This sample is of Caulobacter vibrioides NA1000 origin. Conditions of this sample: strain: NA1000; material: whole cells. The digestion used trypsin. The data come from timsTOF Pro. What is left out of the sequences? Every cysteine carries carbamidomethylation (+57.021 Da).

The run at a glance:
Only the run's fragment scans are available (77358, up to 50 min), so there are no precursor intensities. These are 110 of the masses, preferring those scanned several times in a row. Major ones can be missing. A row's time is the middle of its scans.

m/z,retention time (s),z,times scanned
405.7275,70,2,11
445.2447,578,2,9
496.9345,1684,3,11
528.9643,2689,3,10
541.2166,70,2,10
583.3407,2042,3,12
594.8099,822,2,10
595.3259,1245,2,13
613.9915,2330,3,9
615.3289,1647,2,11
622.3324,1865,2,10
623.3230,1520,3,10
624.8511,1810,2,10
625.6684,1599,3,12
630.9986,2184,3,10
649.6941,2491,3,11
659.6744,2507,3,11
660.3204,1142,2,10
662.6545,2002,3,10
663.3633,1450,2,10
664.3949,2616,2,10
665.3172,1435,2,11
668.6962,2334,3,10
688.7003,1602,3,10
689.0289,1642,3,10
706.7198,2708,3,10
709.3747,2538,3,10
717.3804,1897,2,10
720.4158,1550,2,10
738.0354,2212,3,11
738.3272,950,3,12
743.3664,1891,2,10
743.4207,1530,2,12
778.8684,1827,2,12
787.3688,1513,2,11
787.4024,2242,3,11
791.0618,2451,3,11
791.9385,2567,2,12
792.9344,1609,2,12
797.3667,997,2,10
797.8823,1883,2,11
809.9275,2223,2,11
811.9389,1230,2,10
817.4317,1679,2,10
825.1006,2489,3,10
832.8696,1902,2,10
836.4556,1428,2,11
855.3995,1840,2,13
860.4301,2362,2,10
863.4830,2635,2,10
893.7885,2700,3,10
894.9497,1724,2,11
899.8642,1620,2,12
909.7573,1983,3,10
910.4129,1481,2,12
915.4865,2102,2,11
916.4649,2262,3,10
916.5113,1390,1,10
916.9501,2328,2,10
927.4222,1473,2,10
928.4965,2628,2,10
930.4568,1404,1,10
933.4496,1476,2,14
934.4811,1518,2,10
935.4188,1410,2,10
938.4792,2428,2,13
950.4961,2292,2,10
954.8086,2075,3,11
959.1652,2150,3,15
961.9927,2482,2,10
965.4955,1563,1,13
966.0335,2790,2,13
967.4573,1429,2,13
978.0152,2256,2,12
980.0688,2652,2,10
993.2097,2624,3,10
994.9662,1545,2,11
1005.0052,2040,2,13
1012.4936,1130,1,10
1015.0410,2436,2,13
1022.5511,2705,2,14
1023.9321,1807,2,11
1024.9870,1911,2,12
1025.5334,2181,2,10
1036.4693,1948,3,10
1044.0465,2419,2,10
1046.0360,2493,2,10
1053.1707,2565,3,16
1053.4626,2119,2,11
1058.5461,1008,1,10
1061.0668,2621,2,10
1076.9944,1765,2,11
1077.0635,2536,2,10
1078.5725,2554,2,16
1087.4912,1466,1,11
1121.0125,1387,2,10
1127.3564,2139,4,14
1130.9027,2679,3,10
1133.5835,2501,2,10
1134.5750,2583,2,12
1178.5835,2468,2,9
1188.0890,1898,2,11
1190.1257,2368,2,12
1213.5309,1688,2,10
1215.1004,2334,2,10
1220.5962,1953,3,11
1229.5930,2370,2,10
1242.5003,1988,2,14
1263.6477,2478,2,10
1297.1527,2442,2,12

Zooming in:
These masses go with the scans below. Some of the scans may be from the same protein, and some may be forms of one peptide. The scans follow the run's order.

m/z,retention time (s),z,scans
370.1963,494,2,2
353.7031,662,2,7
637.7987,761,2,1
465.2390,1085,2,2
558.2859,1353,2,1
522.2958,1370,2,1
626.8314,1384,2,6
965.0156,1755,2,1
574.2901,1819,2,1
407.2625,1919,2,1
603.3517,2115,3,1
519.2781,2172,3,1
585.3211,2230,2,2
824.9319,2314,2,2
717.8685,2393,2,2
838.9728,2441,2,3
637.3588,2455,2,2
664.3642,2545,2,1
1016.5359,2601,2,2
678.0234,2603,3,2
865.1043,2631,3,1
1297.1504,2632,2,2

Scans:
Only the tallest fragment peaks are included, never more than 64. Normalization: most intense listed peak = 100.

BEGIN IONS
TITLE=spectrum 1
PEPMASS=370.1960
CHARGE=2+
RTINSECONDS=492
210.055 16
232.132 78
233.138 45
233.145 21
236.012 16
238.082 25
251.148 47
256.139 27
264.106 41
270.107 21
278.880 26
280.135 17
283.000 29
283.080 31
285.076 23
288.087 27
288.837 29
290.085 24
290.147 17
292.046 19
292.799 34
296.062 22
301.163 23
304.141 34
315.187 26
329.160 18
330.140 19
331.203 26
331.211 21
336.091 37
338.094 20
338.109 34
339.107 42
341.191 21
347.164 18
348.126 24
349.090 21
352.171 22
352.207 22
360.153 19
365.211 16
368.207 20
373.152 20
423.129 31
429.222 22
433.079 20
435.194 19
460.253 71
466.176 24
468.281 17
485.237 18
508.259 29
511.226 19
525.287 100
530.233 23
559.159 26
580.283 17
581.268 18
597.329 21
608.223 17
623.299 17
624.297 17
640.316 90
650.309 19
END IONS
Peptide matches:
* VDGHVGR: 90%
From: Dipeptide epimerase (CCNA_03211, A0A0H3CB18)
Interpreted peaks:
- 331.211: y3
- 508.259: b5
- 525.287: y5
- 623.299: y6-NH3
- 640.316: y6

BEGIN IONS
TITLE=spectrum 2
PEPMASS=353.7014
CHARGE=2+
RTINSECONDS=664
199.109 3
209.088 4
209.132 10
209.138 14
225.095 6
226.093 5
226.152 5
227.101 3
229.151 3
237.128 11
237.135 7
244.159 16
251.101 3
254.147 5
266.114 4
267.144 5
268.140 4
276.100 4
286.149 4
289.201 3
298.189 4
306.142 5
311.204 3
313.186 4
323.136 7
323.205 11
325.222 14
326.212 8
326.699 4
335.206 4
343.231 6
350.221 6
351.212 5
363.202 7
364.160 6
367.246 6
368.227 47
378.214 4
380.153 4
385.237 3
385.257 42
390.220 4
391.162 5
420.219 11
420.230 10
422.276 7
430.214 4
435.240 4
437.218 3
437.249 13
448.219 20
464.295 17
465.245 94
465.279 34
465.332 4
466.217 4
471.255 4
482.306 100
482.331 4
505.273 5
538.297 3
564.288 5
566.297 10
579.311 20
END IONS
Peptide matches: none found

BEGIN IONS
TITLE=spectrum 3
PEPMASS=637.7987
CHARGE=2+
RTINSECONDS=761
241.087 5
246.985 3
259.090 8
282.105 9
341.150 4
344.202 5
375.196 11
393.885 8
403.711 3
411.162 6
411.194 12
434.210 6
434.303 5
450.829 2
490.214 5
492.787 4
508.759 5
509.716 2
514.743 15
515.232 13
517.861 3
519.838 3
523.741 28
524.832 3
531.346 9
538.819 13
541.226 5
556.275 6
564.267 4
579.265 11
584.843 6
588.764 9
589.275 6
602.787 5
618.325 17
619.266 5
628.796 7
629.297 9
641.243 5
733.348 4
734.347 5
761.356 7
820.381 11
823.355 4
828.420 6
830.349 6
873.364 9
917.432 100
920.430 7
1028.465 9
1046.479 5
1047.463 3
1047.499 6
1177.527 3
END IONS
Peptide matches:
* VEEPSDKDEAR: 99%
From: MarR family repressor protein (CCNA_03426, A0A0H3CD89)
Interpreted peaks:
- 259.090: int EE
- 375.196: y3
- 514.743: y9-H2O++
- 523.741: y9++
- 579.265: y10-H2O++
- 618.325: y5
- 628.796: p-H2O++
- 629.297: p-H2O++ iso1
- 733.348: y6
- 820.381: y7
- 917.432: y8
- 1028.465: y9-H2O
- 1046.479: y9

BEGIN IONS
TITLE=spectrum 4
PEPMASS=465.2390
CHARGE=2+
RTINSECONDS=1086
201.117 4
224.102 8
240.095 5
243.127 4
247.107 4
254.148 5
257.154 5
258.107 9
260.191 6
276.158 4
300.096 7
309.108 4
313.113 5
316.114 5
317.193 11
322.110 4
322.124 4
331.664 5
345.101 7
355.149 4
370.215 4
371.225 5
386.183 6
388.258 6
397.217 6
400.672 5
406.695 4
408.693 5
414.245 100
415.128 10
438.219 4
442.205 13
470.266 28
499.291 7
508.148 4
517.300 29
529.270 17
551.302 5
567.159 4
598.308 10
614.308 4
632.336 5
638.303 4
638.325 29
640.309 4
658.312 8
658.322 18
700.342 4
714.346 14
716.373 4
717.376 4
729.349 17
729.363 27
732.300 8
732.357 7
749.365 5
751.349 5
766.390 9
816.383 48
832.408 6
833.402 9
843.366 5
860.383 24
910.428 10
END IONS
Peptide matches:
* LSAEDPAAR: 99%
From: Dipeptide epimerase (CCNA_03211, A0A0H3CB18)
Interpreted peaks:
- 254.148: b3-H2O
- 316.114: int AED
- 317.193: y3
- 397.217: y4-NH3
- 408.693: y8++
- 414.245: y4
- 529.270: y5
- 640.309: y6-H2O
- 658.312: y6
- 729.349: y7
- 816.383: y8

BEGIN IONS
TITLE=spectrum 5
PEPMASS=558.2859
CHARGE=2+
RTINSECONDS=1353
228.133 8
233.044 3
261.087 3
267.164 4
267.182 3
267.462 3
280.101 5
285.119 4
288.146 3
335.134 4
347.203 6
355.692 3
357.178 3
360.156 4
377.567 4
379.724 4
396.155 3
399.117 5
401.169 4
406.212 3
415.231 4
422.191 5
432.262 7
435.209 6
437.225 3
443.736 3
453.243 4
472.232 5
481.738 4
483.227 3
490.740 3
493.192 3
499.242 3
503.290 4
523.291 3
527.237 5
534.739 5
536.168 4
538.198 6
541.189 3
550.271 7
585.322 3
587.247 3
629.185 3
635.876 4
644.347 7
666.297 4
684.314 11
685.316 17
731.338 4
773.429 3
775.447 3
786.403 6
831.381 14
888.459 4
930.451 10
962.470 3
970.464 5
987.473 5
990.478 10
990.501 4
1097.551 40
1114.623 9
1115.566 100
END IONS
Peptide matches:
* KGVFPDMGHK: 99%
From: Phosphinothricin N-acetyltransferase (CCNA_00984, A0A0H3C6W1)
Interpreted peaks:
- 267.182: b3-H2O
- 415.231: b4-NH3
- 432.262: b4
- 472.232: y4
- 644.347: b6
- 666.297: y6-H2O
- 684.314: y6
- 831.381: y7
- 930.451: y8
- 987.473: y9
- 1115.566: p

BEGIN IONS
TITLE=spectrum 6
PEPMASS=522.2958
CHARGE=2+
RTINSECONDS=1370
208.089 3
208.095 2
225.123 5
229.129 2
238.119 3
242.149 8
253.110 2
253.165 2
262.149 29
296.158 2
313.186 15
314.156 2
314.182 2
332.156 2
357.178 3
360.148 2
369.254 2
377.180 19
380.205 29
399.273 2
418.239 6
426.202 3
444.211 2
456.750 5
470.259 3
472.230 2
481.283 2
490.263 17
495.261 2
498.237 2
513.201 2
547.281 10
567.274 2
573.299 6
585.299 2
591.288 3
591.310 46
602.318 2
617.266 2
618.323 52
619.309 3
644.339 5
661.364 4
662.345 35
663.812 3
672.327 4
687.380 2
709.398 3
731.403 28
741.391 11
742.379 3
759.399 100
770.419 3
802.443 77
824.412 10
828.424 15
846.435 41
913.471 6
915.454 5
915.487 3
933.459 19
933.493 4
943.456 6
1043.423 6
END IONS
Peptide matches:
* LQAIAETAAR: 99%
From: FecR family protein (CCNA_02791, A0A0H3CBH1)
Interpreted peaks:
- 225.123: b2-NH3
- 229.129: y2-NH3
- 242.149: b2
- 296.158: b3-NH3
- 313.186: b3
- 418.239: y4
- 456.750: y9-H2O++
- 547.281: y5
- 618.323: y6
- 731.403: y7
- 802.443: y8
- 913.471: y9-NH3

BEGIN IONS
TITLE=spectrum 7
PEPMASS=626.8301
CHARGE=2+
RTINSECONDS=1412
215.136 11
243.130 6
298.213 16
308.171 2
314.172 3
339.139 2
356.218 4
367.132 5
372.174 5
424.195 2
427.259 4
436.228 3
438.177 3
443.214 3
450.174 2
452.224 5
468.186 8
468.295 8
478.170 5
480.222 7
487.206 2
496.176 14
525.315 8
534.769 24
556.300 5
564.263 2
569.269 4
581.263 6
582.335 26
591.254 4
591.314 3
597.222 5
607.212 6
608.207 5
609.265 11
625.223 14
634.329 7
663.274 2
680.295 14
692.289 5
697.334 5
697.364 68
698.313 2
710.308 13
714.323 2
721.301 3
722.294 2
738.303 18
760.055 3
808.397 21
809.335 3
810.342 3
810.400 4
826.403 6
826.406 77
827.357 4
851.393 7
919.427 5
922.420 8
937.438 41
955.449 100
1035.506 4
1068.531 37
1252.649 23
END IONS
Peptide matches:
* EFNAIYPSLAK: 40%
* another sequence or form: 60%
From: Arylesterase (CA606_05585, A0A290MU35), if the peptide is right
Interpreted peaks:
- 922.420: b8
- 1035.506: b9
- 1252.649: p

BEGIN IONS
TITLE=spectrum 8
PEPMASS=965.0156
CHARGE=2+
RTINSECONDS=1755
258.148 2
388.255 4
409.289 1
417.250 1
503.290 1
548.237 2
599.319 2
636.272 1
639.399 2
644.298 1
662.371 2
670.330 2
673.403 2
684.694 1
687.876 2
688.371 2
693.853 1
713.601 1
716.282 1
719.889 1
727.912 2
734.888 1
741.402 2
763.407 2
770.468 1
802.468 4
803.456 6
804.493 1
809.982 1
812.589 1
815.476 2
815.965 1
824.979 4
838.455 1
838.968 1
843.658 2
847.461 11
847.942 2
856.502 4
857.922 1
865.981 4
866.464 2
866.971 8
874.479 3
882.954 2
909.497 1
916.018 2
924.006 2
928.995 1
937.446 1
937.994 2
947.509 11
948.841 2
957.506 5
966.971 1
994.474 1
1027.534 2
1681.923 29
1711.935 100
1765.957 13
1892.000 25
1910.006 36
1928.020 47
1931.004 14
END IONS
Peptide matches: no reliable match

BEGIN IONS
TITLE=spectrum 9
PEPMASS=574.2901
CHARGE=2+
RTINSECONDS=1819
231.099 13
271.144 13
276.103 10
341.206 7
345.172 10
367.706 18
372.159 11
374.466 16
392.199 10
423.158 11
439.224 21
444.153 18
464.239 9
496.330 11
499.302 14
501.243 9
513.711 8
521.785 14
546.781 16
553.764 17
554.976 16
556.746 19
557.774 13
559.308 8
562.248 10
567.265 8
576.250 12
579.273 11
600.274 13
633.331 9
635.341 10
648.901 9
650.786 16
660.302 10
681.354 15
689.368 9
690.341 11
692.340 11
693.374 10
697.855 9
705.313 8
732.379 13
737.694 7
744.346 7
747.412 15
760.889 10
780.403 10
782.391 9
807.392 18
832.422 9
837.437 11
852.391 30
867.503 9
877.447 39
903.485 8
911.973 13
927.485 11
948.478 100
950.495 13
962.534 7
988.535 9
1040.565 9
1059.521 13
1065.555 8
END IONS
Peptide matches:
* AQAPFESELR: 90%
From: MarR family repressor protein (CCNA_03426, A0A0H3CD89)
Interpreted peaks:
- 271.144: b3
- 439.224: y7++
- 633.331: y5
- 780.403: y6
- 877.447: y7
- 948.478: y8
- 1059.521: y9-NH3

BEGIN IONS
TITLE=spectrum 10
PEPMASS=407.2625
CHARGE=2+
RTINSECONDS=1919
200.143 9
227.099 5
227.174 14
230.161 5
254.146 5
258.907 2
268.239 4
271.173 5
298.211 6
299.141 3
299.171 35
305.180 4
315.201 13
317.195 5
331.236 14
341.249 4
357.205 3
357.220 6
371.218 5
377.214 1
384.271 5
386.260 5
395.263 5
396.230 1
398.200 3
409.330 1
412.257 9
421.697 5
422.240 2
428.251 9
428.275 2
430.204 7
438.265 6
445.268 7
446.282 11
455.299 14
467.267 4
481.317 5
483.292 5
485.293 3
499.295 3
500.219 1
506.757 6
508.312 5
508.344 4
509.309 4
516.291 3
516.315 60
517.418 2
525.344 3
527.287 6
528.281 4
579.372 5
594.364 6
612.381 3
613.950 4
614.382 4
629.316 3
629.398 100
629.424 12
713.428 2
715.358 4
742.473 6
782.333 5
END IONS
Peptide matches:
* ALLANLAK: 98%
From: Acetyltransferase (CCNA_00407, A0A0H3C5T4)
Interpreted peaks:
- 227.174: int LL
- 298.211: b3
- 299.171: int LAN
- 315.201: y6++
- 331.236: y3
- 412.257: int LLAN
- 428.251: y4-NH3
- 445.268: y4
- 455.299: a5
- 483.292: b5
- 499.295: y5-NH3
- 516.315: y5
- 612.381: y6-NH3
- 629.398: y6
- 742.473: y7

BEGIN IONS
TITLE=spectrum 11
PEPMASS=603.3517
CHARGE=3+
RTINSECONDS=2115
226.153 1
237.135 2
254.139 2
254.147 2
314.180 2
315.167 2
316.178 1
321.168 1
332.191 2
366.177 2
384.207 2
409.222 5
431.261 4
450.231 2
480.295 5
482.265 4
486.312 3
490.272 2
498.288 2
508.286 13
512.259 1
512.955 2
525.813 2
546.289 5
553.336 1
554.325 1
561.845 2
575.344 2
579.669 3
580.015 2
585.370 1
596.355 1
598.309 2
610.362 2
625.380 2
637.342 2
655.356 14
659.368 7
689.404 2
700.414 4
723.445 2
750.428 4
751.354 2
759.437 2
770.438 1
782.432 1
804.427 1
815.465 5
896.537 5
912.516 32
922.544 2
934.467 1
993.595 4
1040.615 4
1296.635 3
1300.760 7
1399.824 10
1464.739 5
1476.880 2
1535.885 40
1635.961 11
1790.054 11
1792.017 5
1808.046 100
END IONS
Peptide matches:
* ATVHVFLKPGVLDVQGK: 99%
From: Phosphoribosylformylglycinamidine synthase subunit PurS (purS, A0A0H3CCH0)
Interpreted peaks:
- 226.153: int KP
- 237.135: int VH
- 254.147: b3-H2O
- 315.167: y3-NH3
- 332.191: y3
- 409.222: b4
- 431.261: y4
- 480.295: a5
- 482.265: int PGVLD
- 490.272: b5-H2O
- 508.286: b5
- 525.813: b10++
- 546.289: y5
- 575.344: b11++
- 637.342: b6-H2O
- 655.356: b6
- 659.368: y6
- 689.404: b13++
- 700.414: y13++
- 750.428: b7-H2O
- 815.465: y8
- 896.537: b8
- 912.516: y9
- 993.595: b9
- 1040.615: y10
- 1300.760: y12
- 1399.824: y13
- 1476.880: b14
- 1635.961: y15
- 1808.046: p

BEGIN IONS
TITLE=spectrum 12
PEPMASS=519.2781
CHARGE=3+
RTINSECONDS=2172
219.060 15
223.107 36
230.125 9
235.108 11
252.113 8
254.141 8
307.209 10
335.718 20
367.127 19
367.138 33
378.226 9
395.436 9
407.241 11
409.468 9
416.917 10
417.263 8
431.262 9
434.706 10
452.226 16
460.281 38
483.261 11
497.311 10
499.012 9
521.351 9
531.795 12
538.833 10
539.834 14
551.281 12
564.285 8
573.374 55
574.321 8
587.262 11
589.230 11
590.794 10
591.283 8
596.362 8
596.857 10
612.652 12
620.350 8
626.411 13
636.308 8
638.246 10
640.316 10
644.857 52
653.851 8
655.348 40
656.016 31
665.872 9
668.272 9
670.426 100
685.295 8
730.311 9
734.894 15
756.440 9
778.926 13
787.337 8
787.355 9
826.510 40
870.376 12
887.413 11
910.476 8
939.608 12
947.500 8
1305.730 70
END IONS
Peptide matches:
* SYN(+0.98)NHIGVPLTLAR: 50%
* SYNN(+0.98)HIGVPLTLAR: 45%
The doubt is over which residue is modified.
From: UDP-N-acetylmuramoyl-tripeptide--D-alanyl-D-alanine ligase (murF, A0A0H3C9K8)
Interpreted peaks (best match):
- 223.107: a2
- 335.718: y6++
- 367.138: int N(+0.98)NH
- 407.241: int HIGV
- 434.706: b8-H2O++
- 460.281: y4
- 538.833: y10++
- 573.374: y5
- 590.794: b11-NH3++
- 644.857: y12-NH3++
- 670.426: y6
- 730.311: b6
- 734.894: y13++
- 787.337: b7
- 826.510: y8
- 939.608: y9
- 1305.730: y12

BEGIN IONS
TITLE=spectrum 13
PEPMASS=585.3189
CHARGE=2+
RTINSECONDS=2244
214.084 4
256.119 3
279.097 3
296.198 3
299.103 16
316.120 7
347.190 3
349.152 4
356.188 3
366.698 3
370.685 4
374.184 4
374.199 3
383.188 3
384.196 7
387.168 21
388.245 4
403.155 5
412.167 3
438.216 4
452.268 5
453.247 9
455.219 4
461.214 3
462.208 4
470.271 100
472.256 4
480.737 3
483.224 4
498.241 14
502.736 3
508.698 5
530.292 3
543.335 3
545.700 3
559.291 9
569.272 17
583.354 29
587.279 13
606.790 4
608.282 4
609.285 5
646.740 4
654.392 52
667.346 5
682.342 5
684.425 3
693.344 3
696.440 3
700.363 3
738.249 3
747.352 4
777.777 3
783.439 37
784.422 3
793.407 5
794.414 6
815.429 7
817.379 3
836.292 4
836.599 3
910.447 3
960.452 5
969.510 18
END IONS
Peptide matches:
* SLWEALPPTR: 99%
From: UDP-N-acetylmuramoyl-tripeptide--D-alanyl-D-alanine ligase (murF, A0A0H3C9K8)
Interpreted peaks:
- 356.188: y3-NH3
- 387.168: int WEA
- 453.247: y4-NH3
- 470.271: y4
- 569.272: b5-H2O
- 583.354: y5
- 587.279: b5
- 654.392: y6
- 700.363: b6
- 783.439: y7
- 969.510: y8

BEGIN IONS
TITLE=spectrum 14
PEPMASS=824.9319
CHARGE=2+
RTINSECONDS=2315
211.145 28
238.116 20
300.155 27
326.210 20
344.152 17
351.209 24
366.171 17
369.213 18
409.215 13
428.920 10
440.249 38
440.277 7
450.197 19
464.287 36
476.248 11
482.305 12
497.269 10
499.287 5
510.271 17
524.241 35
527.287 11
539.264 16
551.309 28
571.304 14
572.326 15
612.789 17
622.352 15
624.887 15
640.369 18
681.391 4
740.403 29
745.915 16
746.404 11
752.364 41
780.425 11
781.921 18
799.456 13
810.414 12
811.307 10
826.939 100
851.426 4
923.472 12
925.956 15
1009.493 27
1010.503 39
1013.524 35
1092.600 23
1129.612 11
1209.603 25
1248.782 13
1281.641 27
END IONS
Peptide matches:
* SAPIASLSAVEVDYAR: 99%
From: Maltose/maltodextrin transport ATP-binding protein malK (malK, A0A0H3C9U1)
Interpreted peaks:
- 238.116: b3-H2O
- 300.155: int AVE
- 351.209: b4-H2O
- 369.213: b4
- 409.215: y3
- 440.249: b5
- 499.287: a6
- 524.241: y4
- 527.287: b6
- 622.352: b7-H2O
- 640.369: b7
- 752.364: y6
- 780.425: b9-H2O
- 851.426: y7
- 1009.493: y9
- 1209.603: y11

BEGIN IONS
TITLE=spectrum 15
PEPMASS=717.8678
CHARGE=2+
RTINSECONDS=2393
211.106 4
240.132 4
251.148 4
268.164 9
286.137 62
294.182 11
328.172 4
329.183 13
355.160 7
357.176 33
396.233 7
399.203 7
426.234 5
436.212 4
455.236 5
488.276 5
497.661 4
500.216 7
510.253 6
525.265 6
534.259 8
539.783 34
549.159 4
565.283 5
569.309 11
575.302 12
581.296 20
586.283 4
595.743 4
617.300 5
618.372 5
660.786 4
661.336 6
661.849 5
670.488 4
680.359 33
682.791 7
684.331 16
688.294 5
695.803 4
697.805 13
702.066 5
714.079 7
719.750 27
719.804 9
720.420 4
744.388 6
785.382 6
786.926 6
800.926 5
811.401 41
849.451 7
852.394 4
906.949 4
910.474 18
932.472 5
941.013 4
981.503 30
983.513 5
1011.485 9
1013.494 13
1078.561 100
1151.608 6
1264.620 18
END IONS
Peptide matches:
* AVDAPAVMVADTFK: 99%
From: UDP-N-acetylmuramoyl-tripeptide--D-alanyl-D-alanine ligase (murF, A0A0H3C9K8)
Interpreted peaks:
- 240.132: int APA
- 268.164: int PAV
- 286.137: b3
- 294.182: y2
- 329.183: a4
- 355.160: int DAPA
- 357.176: b4
- 399.203: int PAVM
- 436.212: b5-H2O
- 510.253: y4
- 525.265: b6
- 539.783: y10++
- 569.309: int PAVMVA
- 575.302: y11++
- 581.296: y5
- 680.359: y6
- 811.401: y7
- 910.474: y8
- 981.503: y9
- 1078.561: y10
- 1264.620: y12

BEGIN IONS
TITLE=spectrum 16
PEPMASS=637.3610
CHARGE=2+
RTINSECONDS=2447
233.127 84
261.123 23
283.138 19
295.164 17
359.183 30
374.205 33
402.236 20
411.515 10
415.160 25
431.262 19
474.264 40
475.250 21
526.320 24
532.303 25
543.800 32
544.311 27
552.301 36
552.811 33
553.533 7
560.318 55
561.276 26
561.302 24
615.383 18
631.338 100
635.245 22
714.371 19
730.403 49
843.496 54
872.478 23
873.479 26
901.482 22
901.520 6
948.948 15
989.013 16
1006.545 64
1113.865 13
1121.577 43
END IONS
Peptide matches:
* GLPYLVAELNGK: 99%
From: Phosphinothricin N-acetyltransferase (CCNA_00984, A0A0H3C6W1)
Interpreted peaks:
- 374.205: int LPY
- 431.262: y4
- 543.800: y10-NH3++
- 544.311: b5
- 552.301: y10++
- 631.338: y6
- 730.403: y7
- 843.496: y8
- 1006.545: y9

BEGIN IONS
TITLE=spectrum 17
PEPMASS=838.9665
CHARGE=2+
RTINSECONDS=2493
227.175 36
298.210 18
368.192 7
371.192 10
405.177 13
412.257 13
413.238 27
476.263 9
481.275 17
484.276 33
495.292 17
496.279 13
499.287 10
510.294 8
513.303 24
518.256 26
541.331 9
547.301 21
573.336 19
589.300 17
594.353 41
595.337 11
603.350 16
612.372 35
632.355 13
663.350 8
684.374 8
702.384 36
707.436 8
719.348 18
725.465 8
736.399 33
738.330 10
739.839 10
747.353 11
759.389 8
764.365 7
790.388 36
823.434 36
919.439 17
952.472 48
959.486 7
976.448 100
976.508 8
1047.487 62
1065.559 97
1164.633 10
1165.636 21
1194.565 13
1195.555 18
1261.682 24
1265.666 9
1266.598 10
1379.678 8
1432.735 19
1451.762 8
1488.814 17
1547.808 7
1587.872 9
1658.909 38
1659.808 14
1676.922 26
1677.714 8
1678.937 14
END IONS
Peptide matches:
* LLANTVIESYRIDVA: 99%
From: Phosphoribosylformylglycinamidine synthase subunit PurS (purS, A0A0H3CCH0)
Interpreted peaks:
- 227.175: b2
- 298.210: b3
- 412.257: b4
- 495.292: b5-H2O
- 496.279: b5-NH3
- 513.303: b5
- 573.336: y5
- 594.353: b6-H2O
- 595.337: b6-NH3
- 612.372: b6
- 707.436: b7-H2O
- 725.465: b7
- 736.399: y6
- 823.434: y7
- 952.472: y8
- 1065.559: y9
- 1164.633: y10
- 1265.666: y11
- 1432.735: y13-H2O
- 1488.814: b13
- 1587.872: b14
- 1676.922: p
Probably co-isolated: ALLDAFAGEAGDAAVMR, 2+, precursor 839.42. Ions: b4 413.238, y4 476.263, b5 484.276, y5 547.301, b7 702.384, y7 719.348, y8 790.388, b10 959.486, y10 976.448, y11 1047.487, y12 1194.565

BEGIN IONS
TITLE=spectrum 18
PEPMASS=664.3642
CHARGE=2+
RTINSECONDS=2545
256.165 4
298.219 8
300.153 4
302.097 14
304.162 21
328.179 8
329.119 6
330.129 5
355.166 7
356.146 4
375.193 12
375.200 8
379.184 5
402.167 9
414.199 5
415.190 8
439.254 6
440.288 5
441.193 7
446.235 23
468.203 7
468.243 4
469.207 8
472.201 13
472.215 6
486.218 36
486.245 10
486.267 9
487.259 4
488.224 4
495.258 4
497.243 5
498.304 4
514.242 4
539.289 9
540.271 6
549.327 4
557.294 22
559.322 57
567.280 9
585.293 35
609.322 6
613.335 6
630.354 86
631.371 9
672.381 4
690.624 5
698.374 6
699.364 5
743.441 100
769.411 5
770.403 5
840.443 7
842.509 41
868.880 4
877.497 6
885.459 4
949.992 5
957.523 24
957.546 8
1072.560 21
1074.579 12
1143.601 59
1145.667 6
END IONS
Peptide matches:
* ALADDVLALAAER: 99%
From: Maltose/maltodextrin transport ATP-binding protein malK (malK, A0A0H3C9U1)
Interpreted peaks:
- 256.165: b3
- 302.097: int ADD
- 304.162: y2
- 330.129: int DDV
- 375.200: y3
- 446.235: y4
- 468.203: b5-H2O
- 486.218: b5
- 557.294: a6
- 559.322: y5
- 567.280: b6-H2O
- 585.293: b6
- 613.335: y6-NH3
- 630.354: y6
- 698.374: b7
- 743.441: y7
- 769.411: b8
- 842.509: y8
- 957.546: y9
- 1072.560: y10
- 1143.601: y11

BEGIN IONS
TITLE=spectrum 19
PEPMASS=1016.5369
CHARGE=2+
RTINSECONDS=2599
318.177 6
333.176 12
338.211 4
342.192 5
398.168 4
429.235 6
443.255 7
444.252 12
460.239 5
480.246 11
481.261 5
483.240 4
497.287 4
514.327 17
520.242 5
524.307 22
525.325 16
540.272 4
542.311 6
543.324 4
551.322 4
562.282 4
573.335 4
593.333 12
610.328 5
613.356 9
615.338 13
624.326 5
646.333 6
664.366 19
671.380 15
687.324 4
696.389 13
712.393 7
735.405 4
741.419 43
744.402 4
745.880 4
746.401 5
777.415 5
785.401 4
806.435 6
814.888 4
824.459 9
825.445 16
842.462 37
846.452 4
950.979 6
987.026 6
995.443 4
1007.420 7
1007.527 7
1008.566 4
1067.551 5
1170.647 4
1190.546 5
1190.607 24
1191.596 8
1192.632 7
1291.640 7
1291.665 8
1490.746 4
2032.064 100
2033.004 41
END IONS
Peptide matches:
* LLDTVQATPADTAAALFGEK: 98%
From: Acetyltransferase (CCNA_00407, A0A0H3C5T4)
Interpreted peaks:
- 333.176: y3
- 429.235: int LDTV
- 443.255: b4
- 480.246: y4
- 514.327: a5
- 524.307: b5-H2O
- 542.311: b5
- 593.333: y5
- 646.333: y13++
- 664.366: y6
- 735.405: y7
- 741.419: b7
- 745.880: y15++
- 806.435: y8
- 824.459: b8-H2O
- 825.445: b8-NH3
- 842.462: b8
- 950.979: y19-H2O++
- 1007.527: p-H2O++
- 1190.607: y12
- 1291.665: y13
- 1490.746: y15
- 2032.064: p

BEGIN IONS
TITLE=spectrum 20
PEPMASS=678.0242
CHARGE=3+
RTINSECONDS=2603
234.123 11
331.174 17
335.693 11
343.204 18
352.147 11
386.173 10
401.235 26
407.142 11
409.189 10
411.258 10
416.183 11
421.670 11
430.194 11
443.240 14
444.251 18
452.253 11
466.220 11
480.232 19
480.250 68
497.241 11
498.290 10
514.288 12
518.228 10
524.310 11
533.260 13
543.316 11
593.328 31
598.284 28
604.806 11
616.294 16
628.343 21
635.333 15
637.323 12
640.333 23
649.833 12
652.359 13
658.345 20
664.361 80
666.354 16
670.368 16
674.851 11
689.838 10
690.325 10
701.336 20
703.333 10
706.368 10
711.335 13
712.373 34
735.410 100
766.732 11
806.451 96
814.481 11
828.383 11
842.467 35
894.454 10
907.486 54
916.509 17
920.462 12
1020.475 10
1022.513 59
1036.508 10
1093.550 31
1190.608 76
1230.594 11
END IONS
The same neutral mass as scan 19, at another charge and at about the same time. Shared peaks include that scan's b8, y4, y5, y6, y7, y8 and y12.
Peptide matches:
* LLDTVQATPADTAAALFGEK: 99%
From: Acetyltransferase (CCNA_00407, A0A0H3C5T4)
Interpreted peaks:
- 480.250: y4
- 524.310: b5-H2O
- 593.328: y5
- 637.323: y13-H2O++
- 640.333: y19+++
- 652.359: b6-H2O
- 664.361: y6
- 670.368: b6
- 735.410: y7
- 806.451: y8
- 842.467: b8
- 894.454: y18-H2O++
- 907.486: y9
- 1022.513: y10
- 1093.550: y11
- 1190.608: y12

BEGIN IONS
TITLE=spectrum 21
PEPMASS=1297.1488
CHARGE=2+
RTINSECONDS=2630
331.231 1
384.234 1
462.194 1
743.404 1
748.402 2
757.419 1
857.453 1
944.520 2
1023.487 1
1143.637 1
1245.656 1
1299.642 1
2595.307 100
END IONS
Peptide matches:
* IPGGAFTLVDESYNANPVSMQAALK: 60%
* another sequence or form: 40%
From: UDP-N-acetylmuramoyl-tripeptide--D-alanyl-D-alanine ligase (murF, A0A0H3C9K8), if the peptide is right
Interpreted peaks:
- 331.231: y3
- 748.402: y7
- 757.419: b8
- 944.520: y9

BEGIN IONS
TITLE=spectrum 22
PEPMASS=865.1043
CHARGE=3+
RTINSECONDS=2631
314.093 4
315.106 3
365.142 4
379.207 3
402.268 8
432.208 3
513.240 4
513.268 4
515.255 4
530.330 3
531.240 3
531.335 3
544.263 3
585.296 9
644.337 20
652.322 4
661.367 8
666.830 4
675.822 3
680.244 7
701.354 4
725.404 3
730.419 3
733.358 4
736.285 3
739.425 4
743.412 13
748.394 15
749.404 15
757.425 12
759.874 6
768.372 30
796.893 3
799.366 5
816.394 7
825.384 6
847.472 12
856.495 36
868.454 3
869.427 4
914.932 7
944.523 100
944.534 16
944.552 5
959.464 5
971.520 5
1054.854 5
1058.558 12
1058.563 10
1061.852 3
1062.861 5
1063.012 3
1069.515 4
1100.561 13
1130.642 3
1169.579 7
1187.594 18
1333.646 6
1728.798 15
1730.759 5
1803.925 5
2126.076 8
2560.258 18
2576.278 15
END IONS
Peptide matches:
* IPGGAFTLVDESYNANPVSMQAALK: 95%
From: UDP-N-acetylmuramoyl-tripeptide--D-alanyl-D-alanine ligase (murF, A0A0H3C9K8)
Interpreted peaks:
- 402.268: y4
- 530.330: y5
- 644.337: b7
- 661.367: y6
- 739.425: b8-H2O
- 748.394: y7
- 757.425: b8
- 847.472: y8
- 856.495: b9
- 944.523: y9
- 971.520: b10
- 1058.563: y10
- 1100.561: b11
- 1169.579: b12-H2O
- 1187.594: b12
- 1728.798: b17-H2O

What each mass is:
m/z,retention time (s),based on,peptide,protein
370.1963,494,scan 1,VDGHVGR,Dipeptide epimerase (A0A0H3CB18)
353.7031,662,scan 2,unassigned,-
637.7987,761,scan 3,VEEPSDKDEAR,MarR family repressor protein (A0A0H3CD89)
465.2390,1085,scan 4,LSAEDPAAR,Dipeptide epimerase (A0A0H3CB18)
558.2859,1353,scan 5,KGVFPDMGHK,Phosphinothricin N-acetyltransferase (A0A0H3C6W1)
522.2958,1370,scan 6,LQAIAETAAR,FecR family protein (A0A0H3CBH1)
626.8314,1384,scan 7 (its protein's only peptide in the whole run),EFNAIYPSLAK (only a guess),"Arylesterase (A0A290MU35), if the peptide is right (rests on one peptide)"
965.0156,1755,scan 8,unassigned,-
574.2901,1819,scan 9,AQAPFESELR,MarR family repressor protein (A0A0H3CD89)
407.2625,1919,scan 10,ALLANLAK,Acetyltransferase (A0A0H3C5T4)
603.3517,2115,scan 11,ATVHVFLKPGVLDVQGK,purS
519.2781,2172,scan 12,SYN(+0.98)NHIGVPLTLAR (site uncertain),murF
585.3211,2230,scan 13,SLWEALPPTR,murF
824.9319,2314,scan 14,SAPIASLSAVEVDYAR,malK
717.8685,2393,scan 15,AVDAPAVMVADTFK,murF
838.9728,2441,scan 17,LLANTVIESYRIDVA,purS
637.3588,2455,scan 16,GLPYLVAELNGK,Phosphinothricin N-acetyltransferase (A0A0H3C6W1)
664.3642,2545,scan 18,ALADDVLALAAER,malK
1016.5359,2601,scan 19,LLDTVQATPADTAAALFGEK,Acetyltransferase (A0A0H3C5T4)
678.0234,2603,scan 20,LLDTVQATPADTAAALFGEK,Acetyltransferase (A0A0H3C5T4)
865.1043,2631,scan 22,IPGGAFTLVDESYNANPVSMQAALK,murF
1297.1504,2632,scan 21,IPGGAFTLVDESYNANPVSMQAALK (uncertain),"murF, if the peptide is right"

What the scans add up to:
- Scans 1 and 4: 2 peptides of Dipeptide epimerase (CCNA_03211, A0A0H3CB18). These scans cover residues 37-43 and 147-155 of its 333 residues.
- Scans 3 and 9: 2 peptides of MarR family repressor protein (CCNA_03426, A0A0H3CD89). These scans cover residues 26-35 and 135-145 of its 154 residues.
- Scans 5 and 16: 2 peptides of Phosphinothricin N-acetyltransferase (CCNA_00984, A0A0H3C6W1). These scans cover residues 52-63 and 142-151 of its 183 residues.
- Scans 10, 19 and 20: 2 peptides of Acetyltransferase (CCNA_00407, A0A0H3C5T4). These scans cover residues 29-48 and 100-107 of its 159 residues.
- Scans 11 and 17: 2 peptides of Phosphoribosylformylglycinamidine synthase subunit PurS (purS, A0A0H3CCH0). These scans cover residues 3-19 and 65-79 of its 79 residues.
- Scans 12, 13, 15 and 22: 4 peptides of UDP-N-acetylmuramoyl-tripeptide--D-alanyl-D-alanine ligase (murF, A0A0H3C9K8). These scans cover residues 70-83, 133-146, 325-349 and 402-411 of its 462 residues. Scan 21 may belong here too.
- Scans 14 and 18: 2 peptides of Maltose/maltodextrin transport ATP-binding protein malK (malK, A0A0H3C9U1). These scans cover residues 2-17 and 165-177 of its 249 residues.